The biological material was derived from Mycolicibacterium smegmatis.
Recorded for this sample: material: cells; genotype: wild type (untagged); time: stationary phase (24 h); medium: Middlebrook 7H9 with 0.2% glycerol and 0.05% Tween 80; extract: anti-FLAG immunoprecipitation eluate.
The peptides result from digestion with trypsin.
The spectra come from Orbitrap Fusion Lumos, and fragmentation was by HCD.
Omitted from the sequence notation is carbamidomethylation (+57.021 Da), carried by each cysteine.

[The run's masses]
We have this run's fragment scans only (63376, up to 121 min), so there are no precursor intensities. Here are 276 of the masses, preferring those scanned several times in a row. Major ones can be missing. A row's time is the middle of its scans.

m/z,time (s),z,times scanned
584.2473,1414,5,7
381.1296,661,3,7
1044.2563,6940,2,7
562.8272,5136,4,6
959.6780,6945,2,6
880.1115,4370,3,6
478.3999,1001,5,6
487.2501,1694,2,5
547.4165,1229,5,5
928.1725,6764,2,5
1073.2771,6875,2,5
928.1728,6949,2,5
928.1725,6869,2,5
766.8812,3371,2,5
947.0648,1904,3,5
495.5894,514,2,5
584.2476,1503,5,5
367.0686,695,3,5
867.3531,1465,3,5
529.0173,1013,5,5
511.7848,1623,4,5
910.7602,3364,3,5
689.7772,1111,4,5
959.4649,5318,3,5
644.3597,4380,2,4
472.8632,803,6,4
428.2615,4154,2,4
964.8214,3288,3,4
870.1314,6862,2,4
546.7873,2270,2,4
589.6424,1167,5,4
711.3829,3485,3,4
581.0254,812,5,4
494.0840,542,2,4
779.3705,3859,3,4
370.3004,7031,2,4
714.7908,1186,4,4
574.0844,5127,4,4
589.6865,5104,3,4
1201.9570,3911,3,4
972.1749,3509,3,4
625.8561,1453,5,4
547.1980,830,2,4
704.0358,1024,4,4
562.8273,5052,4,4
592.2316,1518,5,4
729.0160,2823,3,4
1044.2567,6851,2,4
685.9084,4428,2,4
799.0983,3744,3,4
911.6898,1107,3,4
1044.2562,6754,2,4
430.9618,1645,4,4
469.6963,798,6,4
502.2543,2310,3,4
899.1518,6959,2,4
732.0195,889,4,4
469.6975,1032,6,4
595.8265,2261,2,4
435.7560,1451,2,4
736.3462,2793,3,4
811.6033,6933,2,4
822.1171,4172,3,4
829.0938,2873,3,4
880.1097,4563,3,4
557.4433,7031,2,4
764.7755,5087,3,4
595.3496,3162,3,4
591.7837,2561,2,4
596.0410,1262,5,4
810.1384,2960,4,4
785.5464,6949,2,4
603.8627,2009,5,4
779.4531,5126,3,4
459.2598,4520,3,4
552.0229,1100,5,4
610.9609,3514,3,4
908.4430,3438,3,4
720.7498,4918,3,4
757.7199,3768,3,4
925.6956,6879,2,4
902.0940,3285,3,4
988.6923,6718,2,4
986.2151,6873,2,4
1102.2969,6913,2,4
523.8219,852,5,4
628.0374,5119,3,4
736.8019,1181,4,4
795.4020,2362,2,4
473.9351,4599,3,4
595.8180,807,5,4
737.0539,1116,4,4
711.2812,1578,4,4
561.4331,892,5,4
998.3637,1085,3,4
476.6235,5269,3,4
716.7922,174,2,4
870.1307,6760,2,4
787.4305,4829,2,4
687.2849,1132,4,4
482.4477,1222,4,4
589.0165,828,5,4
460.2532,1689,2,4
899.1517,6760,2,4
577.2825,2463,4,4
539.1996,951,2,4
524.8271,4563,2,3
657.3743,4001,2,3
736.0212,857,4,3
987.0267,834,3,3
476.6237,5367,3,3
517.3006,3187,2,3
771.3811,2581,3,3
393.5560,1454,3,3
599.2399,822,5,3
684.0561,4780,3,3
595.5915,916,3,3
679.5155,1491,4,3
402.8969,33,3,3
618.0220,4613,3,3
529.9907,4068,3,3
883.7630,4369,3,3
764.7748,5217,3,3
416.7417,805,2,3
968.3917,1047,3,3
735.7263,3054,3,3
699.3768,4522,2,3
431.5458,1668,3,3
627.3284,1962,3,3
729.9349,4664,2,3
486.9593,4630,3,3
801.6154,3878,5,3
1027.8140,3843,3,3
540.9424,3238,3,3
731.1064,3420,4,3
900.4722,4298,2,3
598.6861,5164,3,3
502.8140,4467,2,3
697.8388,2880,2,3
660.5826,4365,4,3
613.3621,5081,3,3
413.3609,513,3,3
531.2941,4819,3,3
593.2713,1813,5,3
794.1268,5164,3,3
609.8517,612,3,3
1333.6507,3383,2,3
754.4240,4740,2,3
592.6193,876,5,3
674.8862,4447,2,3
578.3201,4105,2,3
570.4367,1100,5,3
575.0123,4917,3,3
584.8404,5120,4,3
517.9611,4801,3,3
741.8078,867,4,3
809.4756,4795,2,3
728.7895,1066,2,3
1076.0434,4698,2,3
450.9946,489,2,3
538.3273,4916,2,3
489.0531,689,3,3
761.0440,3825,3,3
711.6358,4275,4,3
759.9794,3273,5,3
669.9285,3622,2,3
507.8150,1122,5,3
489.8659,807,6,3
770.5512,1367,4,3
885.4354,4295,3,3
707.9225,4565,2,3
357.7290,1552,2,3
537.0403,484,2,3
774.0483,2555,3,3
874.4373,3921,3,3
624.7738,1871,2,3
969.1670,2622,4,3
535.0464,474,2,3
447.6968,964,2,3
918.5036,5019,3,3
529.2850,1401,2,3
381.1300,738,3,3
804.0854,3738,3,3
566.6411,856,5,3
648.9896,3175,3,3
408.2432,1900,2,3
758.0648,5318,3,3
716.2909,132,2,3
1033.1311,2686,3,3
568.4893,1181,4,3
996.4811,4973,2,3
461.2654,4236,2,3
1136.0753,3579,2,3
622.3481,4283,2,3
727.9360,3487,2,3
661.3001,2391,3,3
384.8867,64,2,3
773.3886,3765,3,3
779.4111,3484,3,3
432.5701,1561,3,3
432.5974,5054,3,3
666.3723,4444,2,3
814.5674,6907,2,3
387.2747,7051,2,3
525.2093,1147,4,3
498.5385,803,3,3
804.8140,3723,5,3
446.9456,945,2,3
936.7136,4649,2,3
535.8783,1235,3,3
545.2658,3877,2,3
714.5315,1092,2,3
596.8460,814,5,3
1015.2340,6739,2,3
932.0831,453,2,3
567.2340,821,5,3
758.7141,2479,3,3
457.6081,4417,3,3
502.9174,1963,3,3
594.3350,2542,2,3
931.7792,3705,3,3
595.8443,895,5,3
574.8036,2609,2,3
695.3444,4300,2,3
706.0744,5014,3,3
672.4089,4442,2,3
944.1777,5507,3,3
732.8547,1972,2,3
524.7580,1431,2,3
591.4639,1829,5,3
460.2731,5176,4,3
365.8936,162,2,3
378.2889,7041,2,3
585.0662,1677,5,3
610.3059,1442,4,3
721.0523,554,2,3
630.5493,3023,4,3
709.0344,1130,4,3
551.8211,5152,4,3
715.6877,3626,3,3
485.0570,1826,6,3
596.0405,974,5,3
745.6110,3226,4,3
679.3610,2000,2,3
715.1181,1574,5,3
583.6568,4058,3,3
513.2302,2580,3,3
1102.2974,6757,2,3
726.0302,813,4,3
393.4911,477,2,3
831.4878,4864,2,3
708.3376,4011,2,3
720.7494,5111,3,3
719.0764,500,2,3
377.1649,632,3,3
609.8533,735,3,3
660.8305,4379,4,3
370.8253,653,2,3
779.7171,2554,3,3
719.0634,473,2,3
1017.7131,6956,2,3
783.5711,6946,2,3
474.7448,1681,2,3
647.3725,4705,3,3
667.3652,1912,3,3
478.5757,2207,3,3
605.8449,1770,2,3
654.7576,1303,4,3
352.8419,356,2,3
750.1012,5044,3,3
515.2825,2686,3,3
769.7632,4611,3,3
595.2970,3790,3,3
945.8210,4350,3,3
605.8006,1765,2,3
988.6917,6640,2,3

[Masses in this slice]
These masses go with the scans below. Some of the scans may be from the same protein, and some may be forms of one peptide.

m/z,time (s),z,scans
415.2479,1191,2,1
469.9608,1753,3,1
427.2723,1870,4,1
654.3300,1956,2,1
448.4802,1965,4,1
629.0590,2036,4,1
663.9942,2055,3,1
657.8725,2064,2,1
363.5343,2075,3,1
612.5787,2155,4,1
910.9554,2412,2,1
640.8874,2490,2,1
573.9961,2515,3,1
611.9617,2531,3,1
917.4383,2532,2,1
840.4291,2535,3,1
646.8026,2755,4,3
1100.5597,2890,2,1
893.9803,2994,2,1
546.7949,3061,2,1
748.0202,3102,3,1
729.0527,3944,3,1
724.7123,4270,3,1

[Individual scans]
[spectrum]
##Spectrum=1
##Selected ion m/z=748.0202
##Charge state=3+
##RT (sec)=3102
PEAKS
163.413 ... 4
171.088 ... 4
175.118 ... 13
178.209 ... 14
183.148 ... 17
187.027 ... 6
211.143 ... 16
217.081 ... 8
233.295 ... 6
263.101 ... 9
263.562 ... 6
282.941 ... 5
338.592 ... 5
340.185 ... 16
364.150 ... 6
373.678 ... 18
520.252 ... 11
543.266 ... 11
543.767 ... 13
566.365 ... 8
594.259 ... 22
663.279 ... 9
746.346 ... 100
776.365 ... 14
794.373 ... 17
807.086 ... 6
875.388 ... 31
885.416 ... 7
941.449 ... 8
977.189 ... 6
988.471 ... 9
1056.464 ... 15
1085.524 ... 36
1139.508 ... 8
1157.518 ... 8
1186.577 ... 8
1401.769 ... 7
Putative IDs: {"GDAHNVSIFDTPLEPEMVDR": "99%"}
Identified fragments: 175.118 -> y1, 183.148 -> PL-CO internal, 211.143 -> PL internal, 217.081 -> DT internal, 263.101 -> FD internal, 340.185 -> PLE internal, 364.150 -> FDT internal, 373.678 -> y6^2, 520.252 -> y4, 543.266 -> y9^2, 543.767 -> y9^2 isotope, 594.259 -> b6, 663.279 -> b7-H2O, 746.346 -> y6, 776.365 -> b8-H2O, 794.373 -> b8, 875.388 -> y7, 941.449 -> b9, 988.471 -> y8, 1056.464 -> b10, 1085.524 -> y9, 1139.508 -> b11-H2O, 1157.518 -> b11, 1186.577 -> y10

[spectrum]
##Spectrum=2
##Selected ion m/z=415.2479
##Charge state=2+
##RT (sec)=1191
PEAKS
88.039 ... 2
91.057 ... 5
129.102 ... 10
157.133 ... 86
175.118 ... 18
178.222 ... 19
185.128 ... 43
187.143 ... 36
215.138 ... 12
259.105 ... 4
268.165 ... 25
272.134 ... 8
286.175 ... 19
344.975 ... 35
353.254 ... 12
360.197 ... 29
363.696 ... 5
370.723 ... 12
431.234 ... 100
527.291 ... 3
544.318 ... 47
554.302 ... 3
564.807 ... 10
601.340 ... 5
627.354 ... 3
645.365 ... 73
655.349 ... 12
Putative IDs: {"ALTLAANR": "99%"}
Identified fragments: 157.133 -> a2, 175.118 -> y1, 185.128 -> b2, 187.143 -> LT-CO internal, 215.138 -> LT internal, 268.165 -> b3-H2O, 272.134 -> y2-NH3, 286.175 -> b3, 360.197 -> y3, 370.723 -> y7-H2O^2, 431.234 -> y4, 527.291 -> y5-NH3, 544.318 -> y5, 627.354 -> y6-H2O, 645.365 -> y6

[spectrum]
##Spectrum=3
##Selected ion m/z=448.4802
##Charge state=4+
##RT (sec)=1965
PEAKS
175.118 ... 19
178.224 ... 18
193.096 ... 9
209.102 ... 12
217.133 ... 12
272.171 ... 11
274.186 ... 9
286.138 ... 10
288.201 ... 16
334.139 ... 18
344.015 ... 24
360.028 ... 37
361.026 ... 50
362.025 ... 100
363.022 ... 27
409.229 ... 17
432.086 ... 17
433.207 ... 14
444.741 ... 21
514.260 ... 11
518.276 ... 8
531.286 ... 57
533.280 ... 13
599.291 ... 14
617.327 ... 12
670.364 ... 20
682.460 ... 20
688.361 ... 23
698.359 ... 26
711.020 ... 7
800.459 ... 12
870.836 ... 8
Putative IDs: {"FGEVPEPFTVAAHHPR": "99%"}
Identified fragments: 175.118 -> y1, 272.171 -> y2, 286.138 -> GEV internal, 334.139 -> b3, 409.229 -> y3, 433.207 -> b4, 444.741 -> y8^2, 518.276 -> y9^2, 617.327 -> y5, 688.361 -> y6

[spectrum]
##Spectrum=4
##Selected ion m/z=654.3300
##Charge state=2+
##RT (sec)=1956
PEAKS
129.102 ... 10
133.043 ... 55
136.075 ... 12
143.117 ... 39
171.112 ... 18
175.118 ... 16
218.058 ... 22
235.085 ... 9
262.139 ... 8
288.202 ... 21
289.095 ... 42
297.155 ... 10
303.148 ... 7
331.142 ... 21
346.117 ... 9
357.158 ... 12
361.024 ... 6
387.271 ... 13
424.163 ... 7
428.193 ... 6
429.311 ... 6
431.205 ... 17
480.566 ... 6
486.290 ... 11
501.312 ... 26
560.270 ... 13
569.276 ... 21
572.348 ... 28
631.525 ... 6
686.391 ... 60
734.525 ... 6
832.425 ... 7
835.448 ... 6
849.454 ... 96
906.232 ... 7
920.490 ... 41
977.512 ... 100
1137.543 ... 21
Putative IDs: {"GLCGAYNANVLR": "99%"}
Identified fragments: 133.043 -> imm(C(cam)), 136.075 -> imm(Y), 143.117 -> a2, 171.112 -> b2, 175.118 -> y1, 218.058 -> CG internal, 288.202 -> y2, 289.095 -> CGA internal, 303.148 -> a3, 331.142 -> b3, 387.271 -> y3, 501.312 -> y4, 569.276 -> y10^2, 572.348 -> y5, 686.391 -> y6, 832.425 -> y7-NH3, 849.454 -> y7, 920.490 -> y8, 977.512 -> y9, 1137.543 -> y10

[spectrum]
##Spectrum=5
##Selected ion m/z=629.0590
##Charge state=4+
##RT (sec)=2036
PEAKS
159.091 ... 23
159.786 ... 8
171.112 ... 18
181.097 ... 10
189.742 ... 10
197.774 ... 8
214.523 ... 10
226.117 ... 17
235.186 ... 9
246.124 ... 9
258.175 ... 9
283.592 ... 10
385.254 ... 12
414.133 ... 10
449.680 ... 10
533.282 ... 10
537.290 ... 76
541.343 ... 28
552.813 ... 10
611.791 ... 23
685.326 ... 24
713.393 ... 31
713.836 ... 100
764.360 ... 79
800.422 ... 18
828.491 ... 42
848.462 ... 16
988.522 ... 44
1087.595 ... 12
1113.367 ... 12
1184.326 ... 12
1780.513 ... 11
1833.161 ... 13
Putative IDs: {"QRTVVESWTGFSERPTYENAR": "90%"}
Identified fragments: 159.091 -> imm(W), 611.791 -> y10^2, 685.326 -> y11^2, 713.393 -> b6, 713.836 -> y12^2, 764.360 -> y13^2, 800.422 -> b7

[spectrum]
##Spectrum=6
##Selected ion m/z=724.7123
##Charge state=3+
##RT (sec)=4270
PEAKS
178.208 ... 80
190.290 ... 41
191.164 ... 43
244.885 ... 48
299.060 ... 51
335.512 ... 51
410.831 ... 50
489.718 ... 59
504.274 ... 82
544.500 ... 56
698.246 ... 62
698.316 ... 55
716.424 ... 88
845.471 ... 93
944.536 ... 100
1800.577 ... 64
Putative IDs: {"(+42.01)-STPGTGAAGATSGVAVELVDLTR": "60%"}
Identified fragments: 504.274 -> y4, 716.424 -> y6, 845.471 -> y7, 944.536 -> y8

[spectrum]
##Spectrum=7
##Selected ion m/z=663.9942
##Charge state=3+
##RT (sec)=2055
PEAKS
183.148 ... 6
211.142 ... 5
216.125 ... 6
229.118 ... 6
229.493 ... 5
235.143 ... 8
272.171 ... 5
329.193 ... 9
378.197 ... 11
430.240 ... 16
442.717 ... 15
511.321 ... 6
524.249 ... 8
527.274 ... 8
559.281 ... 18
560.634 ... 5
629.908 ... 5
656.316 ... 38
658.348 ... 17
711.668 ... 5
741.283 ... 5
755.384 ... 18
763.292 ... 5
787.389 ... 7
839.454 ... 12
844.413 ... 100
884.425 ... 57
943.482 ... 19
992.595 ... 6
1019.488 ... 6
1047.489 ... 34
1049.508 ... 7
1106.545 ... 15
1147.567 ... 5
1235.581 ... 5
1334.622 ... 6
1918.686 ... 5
Putative IDs: {"RAAPMEVEYVGEVETGPR": "99%"}
Identified fragments: 229.118 -> EV internal, 272.171 -> y2, 329.193 -> y3, 378.197 -> b7^2, 430.240 -> y4, 442.717 -> b8^2, 524.249 -> b9^2, 527.274 -> b5, 559.281 -> y5, 656.316 -> b6, 658.348 -> y6, 755.384 -> b7, 787.389 -> y7, 844.413 -> y8, 884.425 -> b8, 943.482 -> y9, 1019.488 -> a9, 1047.489 -> b9, 1106.545 -> y10, 1235.581 -> y11

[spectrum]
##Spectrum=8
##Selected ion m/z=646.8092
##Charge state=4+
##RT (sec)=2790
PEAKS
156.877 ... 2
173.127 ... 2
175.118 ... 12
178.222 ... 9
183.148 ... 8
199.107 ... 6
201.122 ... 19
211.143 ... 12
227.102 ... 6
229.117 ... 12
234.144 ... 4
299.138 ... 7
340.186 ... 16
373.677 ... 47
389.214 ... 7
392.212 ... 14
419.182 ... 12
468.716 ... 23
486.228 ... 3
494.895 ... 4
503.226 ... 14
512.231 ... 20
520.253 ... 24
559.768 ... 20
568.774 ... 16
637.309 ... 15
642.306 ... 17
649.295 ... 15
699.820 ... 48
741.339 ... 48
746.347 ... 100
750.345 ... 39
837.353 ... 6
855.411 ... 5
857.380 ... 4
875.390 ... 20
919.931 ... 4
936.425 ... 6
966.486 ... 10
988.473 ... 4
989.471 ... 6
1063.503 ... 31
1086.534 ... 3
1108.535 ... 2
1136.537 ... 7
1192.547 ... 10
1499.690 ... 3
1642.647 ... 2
Compared with scan 1, this peptide measures about 342.17 Da heavier. The peaks in common include that scan's y1, y4, y6, y6^2, y7 and y8. Shifted by that mass: scan 1's b6 to 936.425 (b9 here), b8 to 1136.537 (b11 here), b11 to 1499.690 (b14 here).
Putative IDs: {"ADRGDAHNVSIFDTPLEPEMVDR": "99%"}
Identified fragments: 173.127 -> SI-CO internal, 175.118 -> y1, 183.148 -> PL-CO internal, 199.107 -> TP internal, 201.122 -> SI internal, 211.143 -> PL internal, 227.102 -> EP internal, 340.186 -> PLE internal, 373.677 -> y6^2, 389.214 -> y3, 419.182 -> b8^2, 468.716 -> b9^2, 486.228 -> y8-NH3^2, 503.226 -> y4-NH3, 512.231 -> b10^2, 520.253 -> y4, 559.768 -> b11-H2O^2, 568.774 -> b11^2, 642.306 -> b12^2, 649.295 -> y5, 699.820 -> b13^2, 741.339 -> b14-H2O^2, 746.347 -> y6, 750.345 -> b14^2, 837.353 -> b8, 855.411 -> b16^2, 857.380 -> y7-H2O, 875.390 -> y7, 919.931 -> b17^2, 936.425 -> b9, 988.473 -> y8, 1136.537 -> b11, 1499.690 -> b14

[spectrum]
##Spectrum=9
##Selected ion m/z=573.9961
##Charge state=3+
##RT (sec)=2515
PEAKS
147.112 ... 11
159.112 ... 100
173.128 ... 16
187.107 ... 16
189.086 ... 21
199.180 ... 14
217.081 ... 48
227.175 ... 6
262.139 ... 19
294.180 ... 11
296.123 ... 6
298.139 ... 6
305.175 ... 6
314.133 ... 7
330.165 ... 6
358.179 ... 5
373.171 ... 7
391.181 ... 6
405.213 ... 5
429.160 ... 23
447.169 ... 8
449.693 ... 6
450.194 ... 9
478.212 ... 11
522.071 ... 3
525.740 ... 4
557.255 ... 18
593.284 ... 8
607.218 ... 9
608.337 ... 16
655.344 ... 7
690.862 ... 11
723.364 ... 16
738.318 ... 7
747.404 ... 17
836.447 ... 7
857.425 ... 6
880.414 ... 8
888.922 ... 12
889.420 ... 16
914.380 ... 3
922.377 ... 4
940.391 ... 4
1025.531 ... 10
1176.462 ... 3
Putative IDs: {"LLLANAVHEGLLQGGSK": "90%"}
Identified fragments: 147.112 -> y1, 199.180 -> a2, 227.175 -> b2, 655.344 -> y13^2, 690.862 -> y14^2, 747.404 -> y15^2, 1025.531 -> y10

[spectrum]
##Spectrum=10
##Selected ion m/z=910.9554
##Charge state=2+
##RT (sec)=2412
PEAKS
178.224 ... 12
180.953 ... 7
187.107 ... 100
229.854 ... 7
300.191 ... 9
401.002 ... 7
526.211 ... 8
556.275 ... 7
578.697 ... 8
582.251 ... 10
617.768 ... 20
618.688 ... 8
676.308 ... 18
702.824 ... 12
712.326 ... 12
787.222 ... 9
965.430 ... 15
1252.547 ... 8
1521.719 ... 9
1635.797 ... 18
Putative IDs: {"YRATGTDAEESAVAVLPA": "90%"}
Identified fragments: 187.107 -> y2, 300.191 -> y3, 582.251 -> b11-H2O^2, 617.768 -> b12-H2O^2, 676.308 -> b13^2, 702.824 -> b14-H2O^2, 965.430 -> b9, 1252.547 -> b12, 1521.719 -> b15

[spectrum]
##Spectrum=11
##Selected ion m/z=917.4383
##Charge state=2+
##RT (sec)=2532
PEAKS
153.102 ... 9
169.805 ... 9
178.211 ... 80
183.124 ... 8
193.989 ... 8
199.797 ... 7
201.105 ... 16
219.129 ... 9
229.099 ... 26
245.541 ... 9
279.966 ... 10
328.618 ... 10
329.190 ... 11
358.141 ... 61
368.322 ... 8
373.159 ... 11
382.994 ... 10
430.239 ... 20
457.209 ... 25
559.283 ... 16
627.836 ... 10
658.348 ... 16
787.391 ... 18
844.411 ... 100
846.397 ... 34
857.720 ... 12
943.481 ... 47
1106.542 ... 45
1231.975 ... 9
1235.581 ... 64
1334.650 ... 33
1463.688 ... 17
Against scan 7, the neutral mass is about 156.10 Da lighter. Recurring here: that scan's y4, y5, y6, y7, y8, y9, y10 and y11.
Putative IDs: {"AAPMEVEYVGEVETGPR": "99%"}
Identified fragments: 201.105 -> PM-CO internal, 229.099 -> PM internal, 329.190 -> y3, 358.141 -> PME internal, 430.239 -> y4, 457.209 -> PMEV internal, 559.283 -> y5, 658.348 -> y6, 787.391 -> y7, 844.411 -> y8, 846.397 -> y15^2, 943.481 -> y9, 1106.542 -> y10, 1235.581 -> y11, 1334.650 -> y12, 1463.688 -> y13

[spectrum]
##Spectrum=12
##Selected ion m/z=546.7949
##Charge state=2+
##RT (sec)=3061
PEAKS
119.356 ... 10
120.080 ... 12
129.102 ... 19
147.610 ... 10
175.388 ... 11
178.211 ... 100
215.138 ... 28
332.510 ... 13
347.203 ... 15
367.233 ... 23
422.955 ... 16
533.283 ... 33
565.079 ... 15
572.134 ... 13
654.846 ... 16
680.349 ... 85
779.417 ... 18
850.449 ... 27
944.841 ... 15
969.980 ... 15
Putative IDs: {"ELAVFWTAR": "99%"}
Identified fragments: 120.080 -> imm(F), 215.138 -> a2, 347.203 -> y3, 533.283 -> y4, 680.349 -> y5, 779.417 -> y6, 850.449 -> y7

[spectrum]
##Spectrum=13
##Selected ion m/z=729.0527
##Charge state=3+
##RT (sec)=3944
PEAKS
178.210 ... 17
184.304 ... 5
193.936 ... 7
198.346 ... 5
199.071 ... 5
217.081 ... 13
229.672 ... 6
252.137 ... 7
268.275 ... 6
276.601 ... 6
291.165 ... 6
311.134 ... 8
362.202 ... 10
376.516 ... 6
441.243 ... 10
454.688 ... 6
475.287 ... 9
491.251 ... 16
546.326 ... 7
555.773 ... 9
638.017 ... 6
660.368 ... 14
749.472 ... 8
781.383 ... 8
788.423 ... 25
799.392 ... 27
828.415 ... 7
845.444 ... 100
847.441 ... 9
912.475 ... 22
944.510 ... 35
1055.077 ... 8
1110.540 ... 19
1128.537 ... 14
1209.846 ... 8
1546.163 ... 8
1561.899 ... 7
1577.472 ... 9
Putative IDs: {"QAQITQEISEIVGGANALAGSK": "99%"}
Identified fragments: 199.071 -> SE-H2O internal, 217.081 -> SE internal, 291.165 -> y3, 311.134 -> b3-NH3, 362.202 -> y4, 441.243 -> b4, 475.287 -> y5, 546.326 -> y6, 660.368 -> y7, 781.383 -> b7-H2O, 788.423 -> y9, 799.392 -> b7, 828.415 -> y10-NH3, 845.444 -> y10, 912.475 -> b8, 944.510 -> y11, 1110.540 -> b10-H2O, 1128.537 -> b10

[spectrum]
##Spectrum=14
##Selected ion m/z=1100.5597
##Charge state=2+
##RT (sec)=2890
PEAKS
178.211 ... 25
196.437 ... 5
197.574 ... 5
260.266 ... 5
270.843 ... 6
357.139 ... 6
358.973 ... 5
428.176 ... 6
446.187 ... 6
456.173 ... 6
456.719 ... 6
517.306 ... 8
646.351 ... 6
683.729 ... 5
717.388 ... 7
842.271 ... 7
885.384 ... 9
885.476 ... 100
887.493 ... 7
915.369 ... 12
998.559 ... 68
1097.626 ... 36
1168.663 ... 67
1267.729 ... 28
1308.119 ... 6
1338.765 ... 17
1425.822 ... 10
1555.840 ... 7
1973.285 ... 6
Putative IDs: {"ATGTDAEESAVAVLPAAETAVAR": "99%"}
Identified fragments: 428.176 -> b5-H2O, 446.187 -> b5, 517.306 -> y5, 646.351 -> y6, 717.388 -> y7, 885.476 -> y9, 915.369 -> b10-H2O, 998.559 -> y10, 1097.626 -> y11, 1168.663 -> y12, 1267.729 -> y13, 1338.765 -> y14, 1425.822 -> y15

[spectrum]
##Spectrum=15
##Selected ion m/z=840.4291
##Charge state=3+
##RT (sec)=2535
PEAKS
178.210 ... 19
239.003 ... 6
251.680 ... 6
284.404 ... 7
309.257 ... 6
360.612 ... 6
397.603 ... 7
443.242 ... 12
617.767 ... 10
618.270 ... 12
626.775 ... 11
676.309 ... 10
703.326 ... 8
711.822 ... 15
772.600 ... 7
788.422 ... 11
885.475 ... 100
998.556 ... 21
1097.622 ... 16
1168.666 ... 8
Relative to scan 14, this peptide measures about 319.16 Da heavier. The peaks in common include that scan's y9, y10, y11 and y12.
Putative IDs: {"YRATGTDAEESAVAVLPAAETAVAR": "90%"}
Identified fragments: 443.242 -> y9^2, 617.767 -> b12-H2O^2, 618.270 -> b12-NH3^2, 626.775 -> b12^2, 676.309 -> b13^2, 711.822 -> b14^2, 788.422 -> y8, 885.475 -> y9, 998.556 -> y10, 1097.622 -> y11, 1168.666 -> y12

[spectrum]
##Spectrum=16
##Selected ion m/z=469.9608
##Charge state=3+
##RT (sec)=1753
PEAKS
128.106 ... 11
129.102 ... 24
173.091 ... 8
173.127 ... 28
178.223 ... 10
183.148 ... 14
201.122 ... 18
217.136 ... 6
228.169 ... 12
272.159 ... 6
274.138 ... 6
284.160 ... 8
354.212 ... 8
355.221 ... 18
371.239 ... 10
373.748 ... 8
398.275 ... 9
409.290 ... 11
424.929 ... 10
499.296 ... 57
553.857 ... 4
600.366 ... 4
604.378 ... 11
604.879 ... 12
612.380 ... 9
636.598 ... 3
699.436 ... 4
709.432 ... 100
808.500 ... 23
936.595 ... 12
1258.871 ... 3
Putative IDs: {"VTTAVKVPIGAPVR": "99%"}
Identified fragments: 173.091 -> TA internal, 173.127 -> a2, 201.122 -> b2, 228.169 -> VK internal, 272.159 -> TAV internal, 274.138 -> TTA internal, 284.160 -> b3-H2O, 354.212 -> y3-NH3, 355.221 -> y7^2, 371.239 -> y3, 398.275 -> AVKV internal, 499.296 -> y5, 553.857 -> y11^2, 600.366 -> b6, 604.378 -> y12^2, 604.879 -> y12^2 isotope, 612.380 -> y6, 699.436 -> b7, 709.432 -> y7, 808.500 -> y8, 936.595 -> y9

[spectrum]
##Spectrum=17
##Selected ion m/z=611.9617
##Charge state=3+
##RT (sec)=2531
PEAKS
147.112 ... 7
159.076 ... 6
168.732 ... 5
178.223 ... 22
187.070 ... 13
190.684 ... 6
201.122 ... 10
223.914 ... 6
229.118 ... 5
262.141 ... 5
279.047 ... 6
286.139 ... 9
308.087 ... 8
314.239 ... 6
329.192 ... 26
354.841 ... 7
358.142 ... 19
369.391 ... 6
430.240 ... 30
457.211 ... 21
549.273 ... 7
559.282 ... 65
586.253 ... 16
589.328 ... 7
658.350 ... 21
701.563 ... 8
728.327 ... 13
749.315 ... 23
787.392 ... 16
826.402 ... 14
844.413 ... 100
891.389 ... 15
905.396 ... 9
Same neutral mass as scan 11, in a different charge state and at about the same time. The peaks in common include scan 11's y3, y4, y5, y6, y7 and y8.
Putative IDs: {"AAPMEVEYVGEVETGPR": "99%"}
Identified fragments: 159.076 -> TG internal, 187.070 -> GE internal, 201.122 -> EV-CO internal, 229.118 -> EV internal, 286.139 -> VGE internal, 329.192 -> y3, 358.142 -> PME internal, 430.240 -> y4, 457.211 -> PMEV internal, 559.282 -> y5, 586.253 -> PMEVE internal, 658.350 -> y6, 728.327 -> b7, 749.315 -> PMEVEY internal, 787.392 -> y7, 826.402 -> y8-H2O, 844.413 -> y8, 891.389 -> b8

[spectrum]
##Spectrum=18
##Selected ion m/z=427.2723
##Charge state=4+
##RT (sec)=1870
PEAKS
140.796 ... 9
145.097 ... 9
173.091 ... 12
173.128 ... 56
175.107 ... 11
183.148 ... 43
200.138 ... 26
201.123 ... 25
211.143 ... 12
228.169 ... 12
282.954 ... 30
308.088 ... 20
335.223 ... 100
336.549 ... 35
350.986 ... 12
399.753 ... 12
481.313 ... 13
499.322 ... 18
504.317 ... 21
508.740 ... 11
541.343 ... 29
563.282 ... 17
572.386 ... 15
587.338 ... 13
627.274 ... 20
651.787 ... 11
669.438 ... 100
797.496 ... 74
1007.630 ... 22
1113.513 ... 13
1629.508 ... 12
Relative to scan 16, the neutral mass is about 298.20 Da heavier. Shared peaks include scan 16's b2. Moved by the same mass, divided by the ion's charge: that scan's y3 to 669.438 (y6 here), y5 to 797.496 (y8 here), y7 to 1007.630 (y10 here), y7^2 to 504.317 (y10^2 here).
Putative IDs: {"VTTAVKVPIGAPVRIGK": "90%"}
Identified fragments: 145.097 -> TA-CO internal, 173.091 -> TA internal, 173.128 -> a2, 183.148 -> PI-CO internal, 201.123 -> b2, 211.143 -> PI internal, 228.169 -> VK internal, 335.223 -> y6^2, 336.549 -> y10^3, 504.317 -> y10^2, 572.386 -> y5, 669.438 -> y6, 797.496 -> y8, 1007.630 -> y10

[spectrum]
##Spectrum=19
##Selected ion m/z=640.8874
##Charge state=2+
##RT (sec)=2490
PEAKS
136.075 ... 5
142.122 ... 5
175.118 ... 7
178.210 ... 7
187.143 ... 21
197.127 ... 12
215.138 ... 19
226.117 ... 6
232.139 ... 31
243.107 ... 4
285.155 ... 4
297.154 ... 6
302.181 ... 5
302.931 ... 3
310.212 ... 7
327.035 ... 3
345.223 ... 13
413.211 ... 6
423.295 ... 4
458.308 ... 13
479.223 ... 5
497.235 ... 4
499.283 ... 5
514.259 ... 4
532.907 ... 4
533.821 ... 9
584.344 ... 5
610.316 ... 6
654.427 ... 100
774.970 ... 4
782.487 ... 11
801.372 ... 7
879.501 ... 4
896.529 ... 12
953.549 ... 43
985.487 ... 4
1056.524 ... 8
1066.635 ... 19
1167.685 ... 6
Putative IDs: {"ITLGNQPVLIGR": "99%"}
Identified fragments: 175.118 -> y1, 187.143 -> a2, 197.127 -> b2-H2O, 215.138 -> b2, 226.117 -> QP internal, 232.139 -> y2, 243.107 -> NQ internal, 285.155 -> LGN internal, 310.212 -> b3-H2O, 345.223 -> y3, 413.211 -> LGNQ internal, 423.295 -> PVLI internal, 458.308 -> y4, 499.283 -> b5, 533.821 -> y10^2, 584.344 -> y11^2, 610.316 -> b6-NH3, 654.427 -> y6, 782.487 -> y7, 879.501 -> y8-NH3, 896.529 -> y8, 953.549 -> y9, 1066.635 -> y10, 1167.685 -> y11

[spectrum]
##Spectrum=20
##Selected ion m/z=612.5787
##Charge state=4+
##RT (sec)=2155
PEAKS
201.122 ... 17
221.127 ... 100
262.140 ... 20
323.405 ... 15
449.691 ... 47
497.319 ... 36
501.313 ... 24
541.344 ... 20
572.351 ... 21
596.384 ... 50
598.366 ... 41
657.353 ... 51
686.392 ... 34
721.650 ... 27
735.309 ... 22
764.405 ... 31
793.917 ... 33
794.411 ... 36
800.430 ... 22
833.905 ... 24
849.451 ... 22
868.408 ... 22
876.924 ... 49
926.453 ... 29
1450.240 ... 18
Against scan 4, this peptide measures about 1139.64 Da heavier. Recurring here: that scan's y4, y5, y6 and y7.
Putative IDs: {"RAGVLVVSSDRGLCGAYNANVLR": "90%"}
Identified fragments: 497.319 -> b5, 501.313 -> y4, 572.351 -> y5, 596.384 -> b6, 686.392 -> y6, 764.405 -> b15^2, 849.451 -> y7, 868.408 -> y16-NH3^2, 876.924 -> y16^2, 926.453 -> y17^2

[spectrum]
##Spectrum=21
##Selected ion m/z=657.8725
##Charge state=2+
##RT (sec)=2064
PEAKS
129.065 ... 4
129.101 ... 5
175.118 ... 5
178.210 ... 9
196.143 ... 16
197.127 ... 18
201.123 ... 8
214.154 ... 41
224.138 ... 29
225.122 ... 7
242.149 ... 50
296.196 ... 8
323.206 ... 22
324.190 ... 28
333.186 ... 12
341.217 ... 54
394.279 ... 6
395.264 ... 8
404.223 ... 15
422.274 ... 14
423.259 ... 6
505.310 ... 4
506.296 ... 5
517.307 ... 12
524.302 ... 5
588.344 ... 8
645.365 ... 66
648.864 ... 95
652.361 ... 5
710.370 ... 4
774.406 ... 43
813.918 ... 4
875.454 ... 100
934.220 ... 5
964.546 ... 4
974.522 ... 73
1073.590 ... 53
Putative IDs: {"QLVVTEGALAGTR": "99%"}
Identified fragments: 129.065 -> GA internal, 175.118 -> y1, 201.123 -> VT internal, 214.154 -> a2, 224.138 -> b2-H2O, 225.122 -> b2-NH3, 242.149 -> b2, 323.206 -> b3-H2O, 324.190 -> b3-NH3, 333.186 -> y3, 341.217 -> b3, 404.223 -> y4, 422.274 -> b4-H2O, 423.259 -> b4-NH3, 517.307 -> y5, 524.302 -> b5-NH3, 588.344 -> y6, 645.365 -> y7, 648.864 -> precursor-H2O^2, 652.361 -> b6-H2O, 710.370 -> b7-NH3, 774.406 -> y8, 875.454 -> y9, 964.546 -> b10-H2O, 974.522 -> y10, 1073.590 -> y11

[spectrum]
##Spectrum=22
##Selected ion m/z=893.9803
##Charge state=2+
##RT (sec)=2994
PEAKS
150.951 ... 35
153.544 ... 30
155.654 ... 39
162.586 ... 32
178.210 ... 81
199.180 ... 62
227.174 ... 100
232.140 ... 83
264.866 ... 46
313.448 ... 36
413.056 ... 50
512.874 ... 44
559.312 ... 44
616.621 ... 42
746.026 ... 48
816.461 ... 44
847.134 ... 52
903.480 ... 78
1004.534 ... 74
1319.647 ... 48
Putative IDs: {"ILAGLDEATSGTVLVDGR": "90%"}
Identified fragments: 199.180 -> a2, 227.174 -> b2, 232.140 -> y2, 559.312 -> y5, 816.461 -> y8, 903.480 -> y9, 1004.534 -> y10, 1319.647 -> y13

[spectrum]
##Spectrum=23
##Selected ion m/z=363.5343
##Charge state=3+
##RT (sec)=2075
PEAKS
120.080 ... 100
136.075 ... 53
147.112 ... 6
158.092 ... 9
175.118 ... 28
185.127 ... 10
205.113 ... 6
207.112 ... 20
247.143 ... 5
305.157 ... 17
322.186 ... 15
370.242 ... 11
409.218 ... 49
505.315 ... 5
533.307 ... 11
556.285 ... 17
Putative IDs: {"KALGYFSFR": "99%"}
Identified fragments: 120.080 -> imm(F), 136.075 -> imm(Y), 158.092 -> y1-NH3, 175.118 -> y1, 185.127 -> AL internal, 205.113 -> y3^2, 305.157 -> y2-NH3, 322.186 -> y2, 370.242 -> b4, 409.218 -> y3, 505.315 -> a5, 533.307 -> b5, 556.285 -> y4

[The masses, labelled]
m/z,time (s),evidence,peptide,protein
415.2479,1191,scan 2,ALTLAANR,atpG
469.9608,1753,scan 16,VTTAVKVPIGAPVR,fhaB
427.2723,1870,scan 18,VTTAVKVPIGAPVRIGK,fhaB
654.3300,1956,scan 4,GLCGAYNANVLR,atpG
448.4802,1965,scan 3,FGEVPEPFTVAAHHPR,Transposase fusion protein (I7F955)
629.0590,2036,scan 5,QRTVVESWTGFSERPTYENAR,atpG
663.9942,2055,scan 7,RAAPMEVEYVGEVETGPR,atpG
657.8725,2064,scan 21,QLVVTEGALAGTR,fhaB
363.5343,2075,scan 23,KALGYFSFR,atpG
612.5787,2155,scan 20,RAGVLVVSSDRGLCGAYNANVLR,atpG
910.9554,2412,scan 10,YRATGTDAEESAVAVLPA,Transmembrane protein (I7F798)
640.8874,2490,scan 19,ITLGNQPVLIGR,fhaB
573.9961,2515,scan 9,LLLANAVHEGLLQGGSK,Transposase fusion protein (I7F955)
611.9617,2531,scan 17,AAPMEVEYVGEVETGPR,atpG
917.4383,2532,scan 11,AAPMEVEYVGEVETGPR,atpG
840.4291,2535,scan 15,YRATGTDAEESAVAVLPAAETAVAR,Transmembrane protein (I7F798)
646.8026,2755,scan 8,ADRGDAHNVSIFDTPLEPEMVDR,Transmembrane protein (I7F798)
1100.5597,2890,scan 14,ATGTDAEESAVAVLPAAETAVAR,Transmembrane protein (I7F798)
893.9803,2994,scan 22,ILAGLDEATSGTVLVDGR,ABC-type quaternary amine transporter (A0R6E6)
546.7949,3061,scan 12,ELAVFWTAR,Transposase fusion protein (I7F955)
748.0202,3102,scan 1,GDAHNVSIFDTPLEPEMVDR,Transmembrane protein (I7F798)
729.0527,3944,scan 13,QAQITQEISEIVGGANALAGSK,atpG
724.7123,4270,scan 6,(+42.01)-STPGTGAAGATSGVAVELVDLTR (uncertain),"ABC-type quaternary amine transporter (A0R6E6), if the peptide is right"

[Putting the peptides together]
- Scans 1, 8, 10, 14 and 15: 5 peptides of Transmembrane protein (MSMEI_0960, I7F798). These scans cover residues 70-92 and 97-121 of its 126 residues.
- Scans 2, 4, 5, 7, 11, 13, 17, 20 and 23: 8 peptides of ATP synthase gamma chain (atpG, A0R201). These scans cover residues 76-98, 122-151, 202-219, 276-283 and 286-307 of its 307 residues.
- Scans 3, 9 and 12: 3 peptides of Transposase fusion protein (MSMEI_1628, I7F955). These scans cover residues 72-104 and 112-120 of its 236 residues.
- Scans 16, 18, 19 and 21: 4 peptides of FHA domain-containing protein FhaB (fhaB, A0QNG6). These scans cover residues 63-87 and 132-148 of its 155 residues.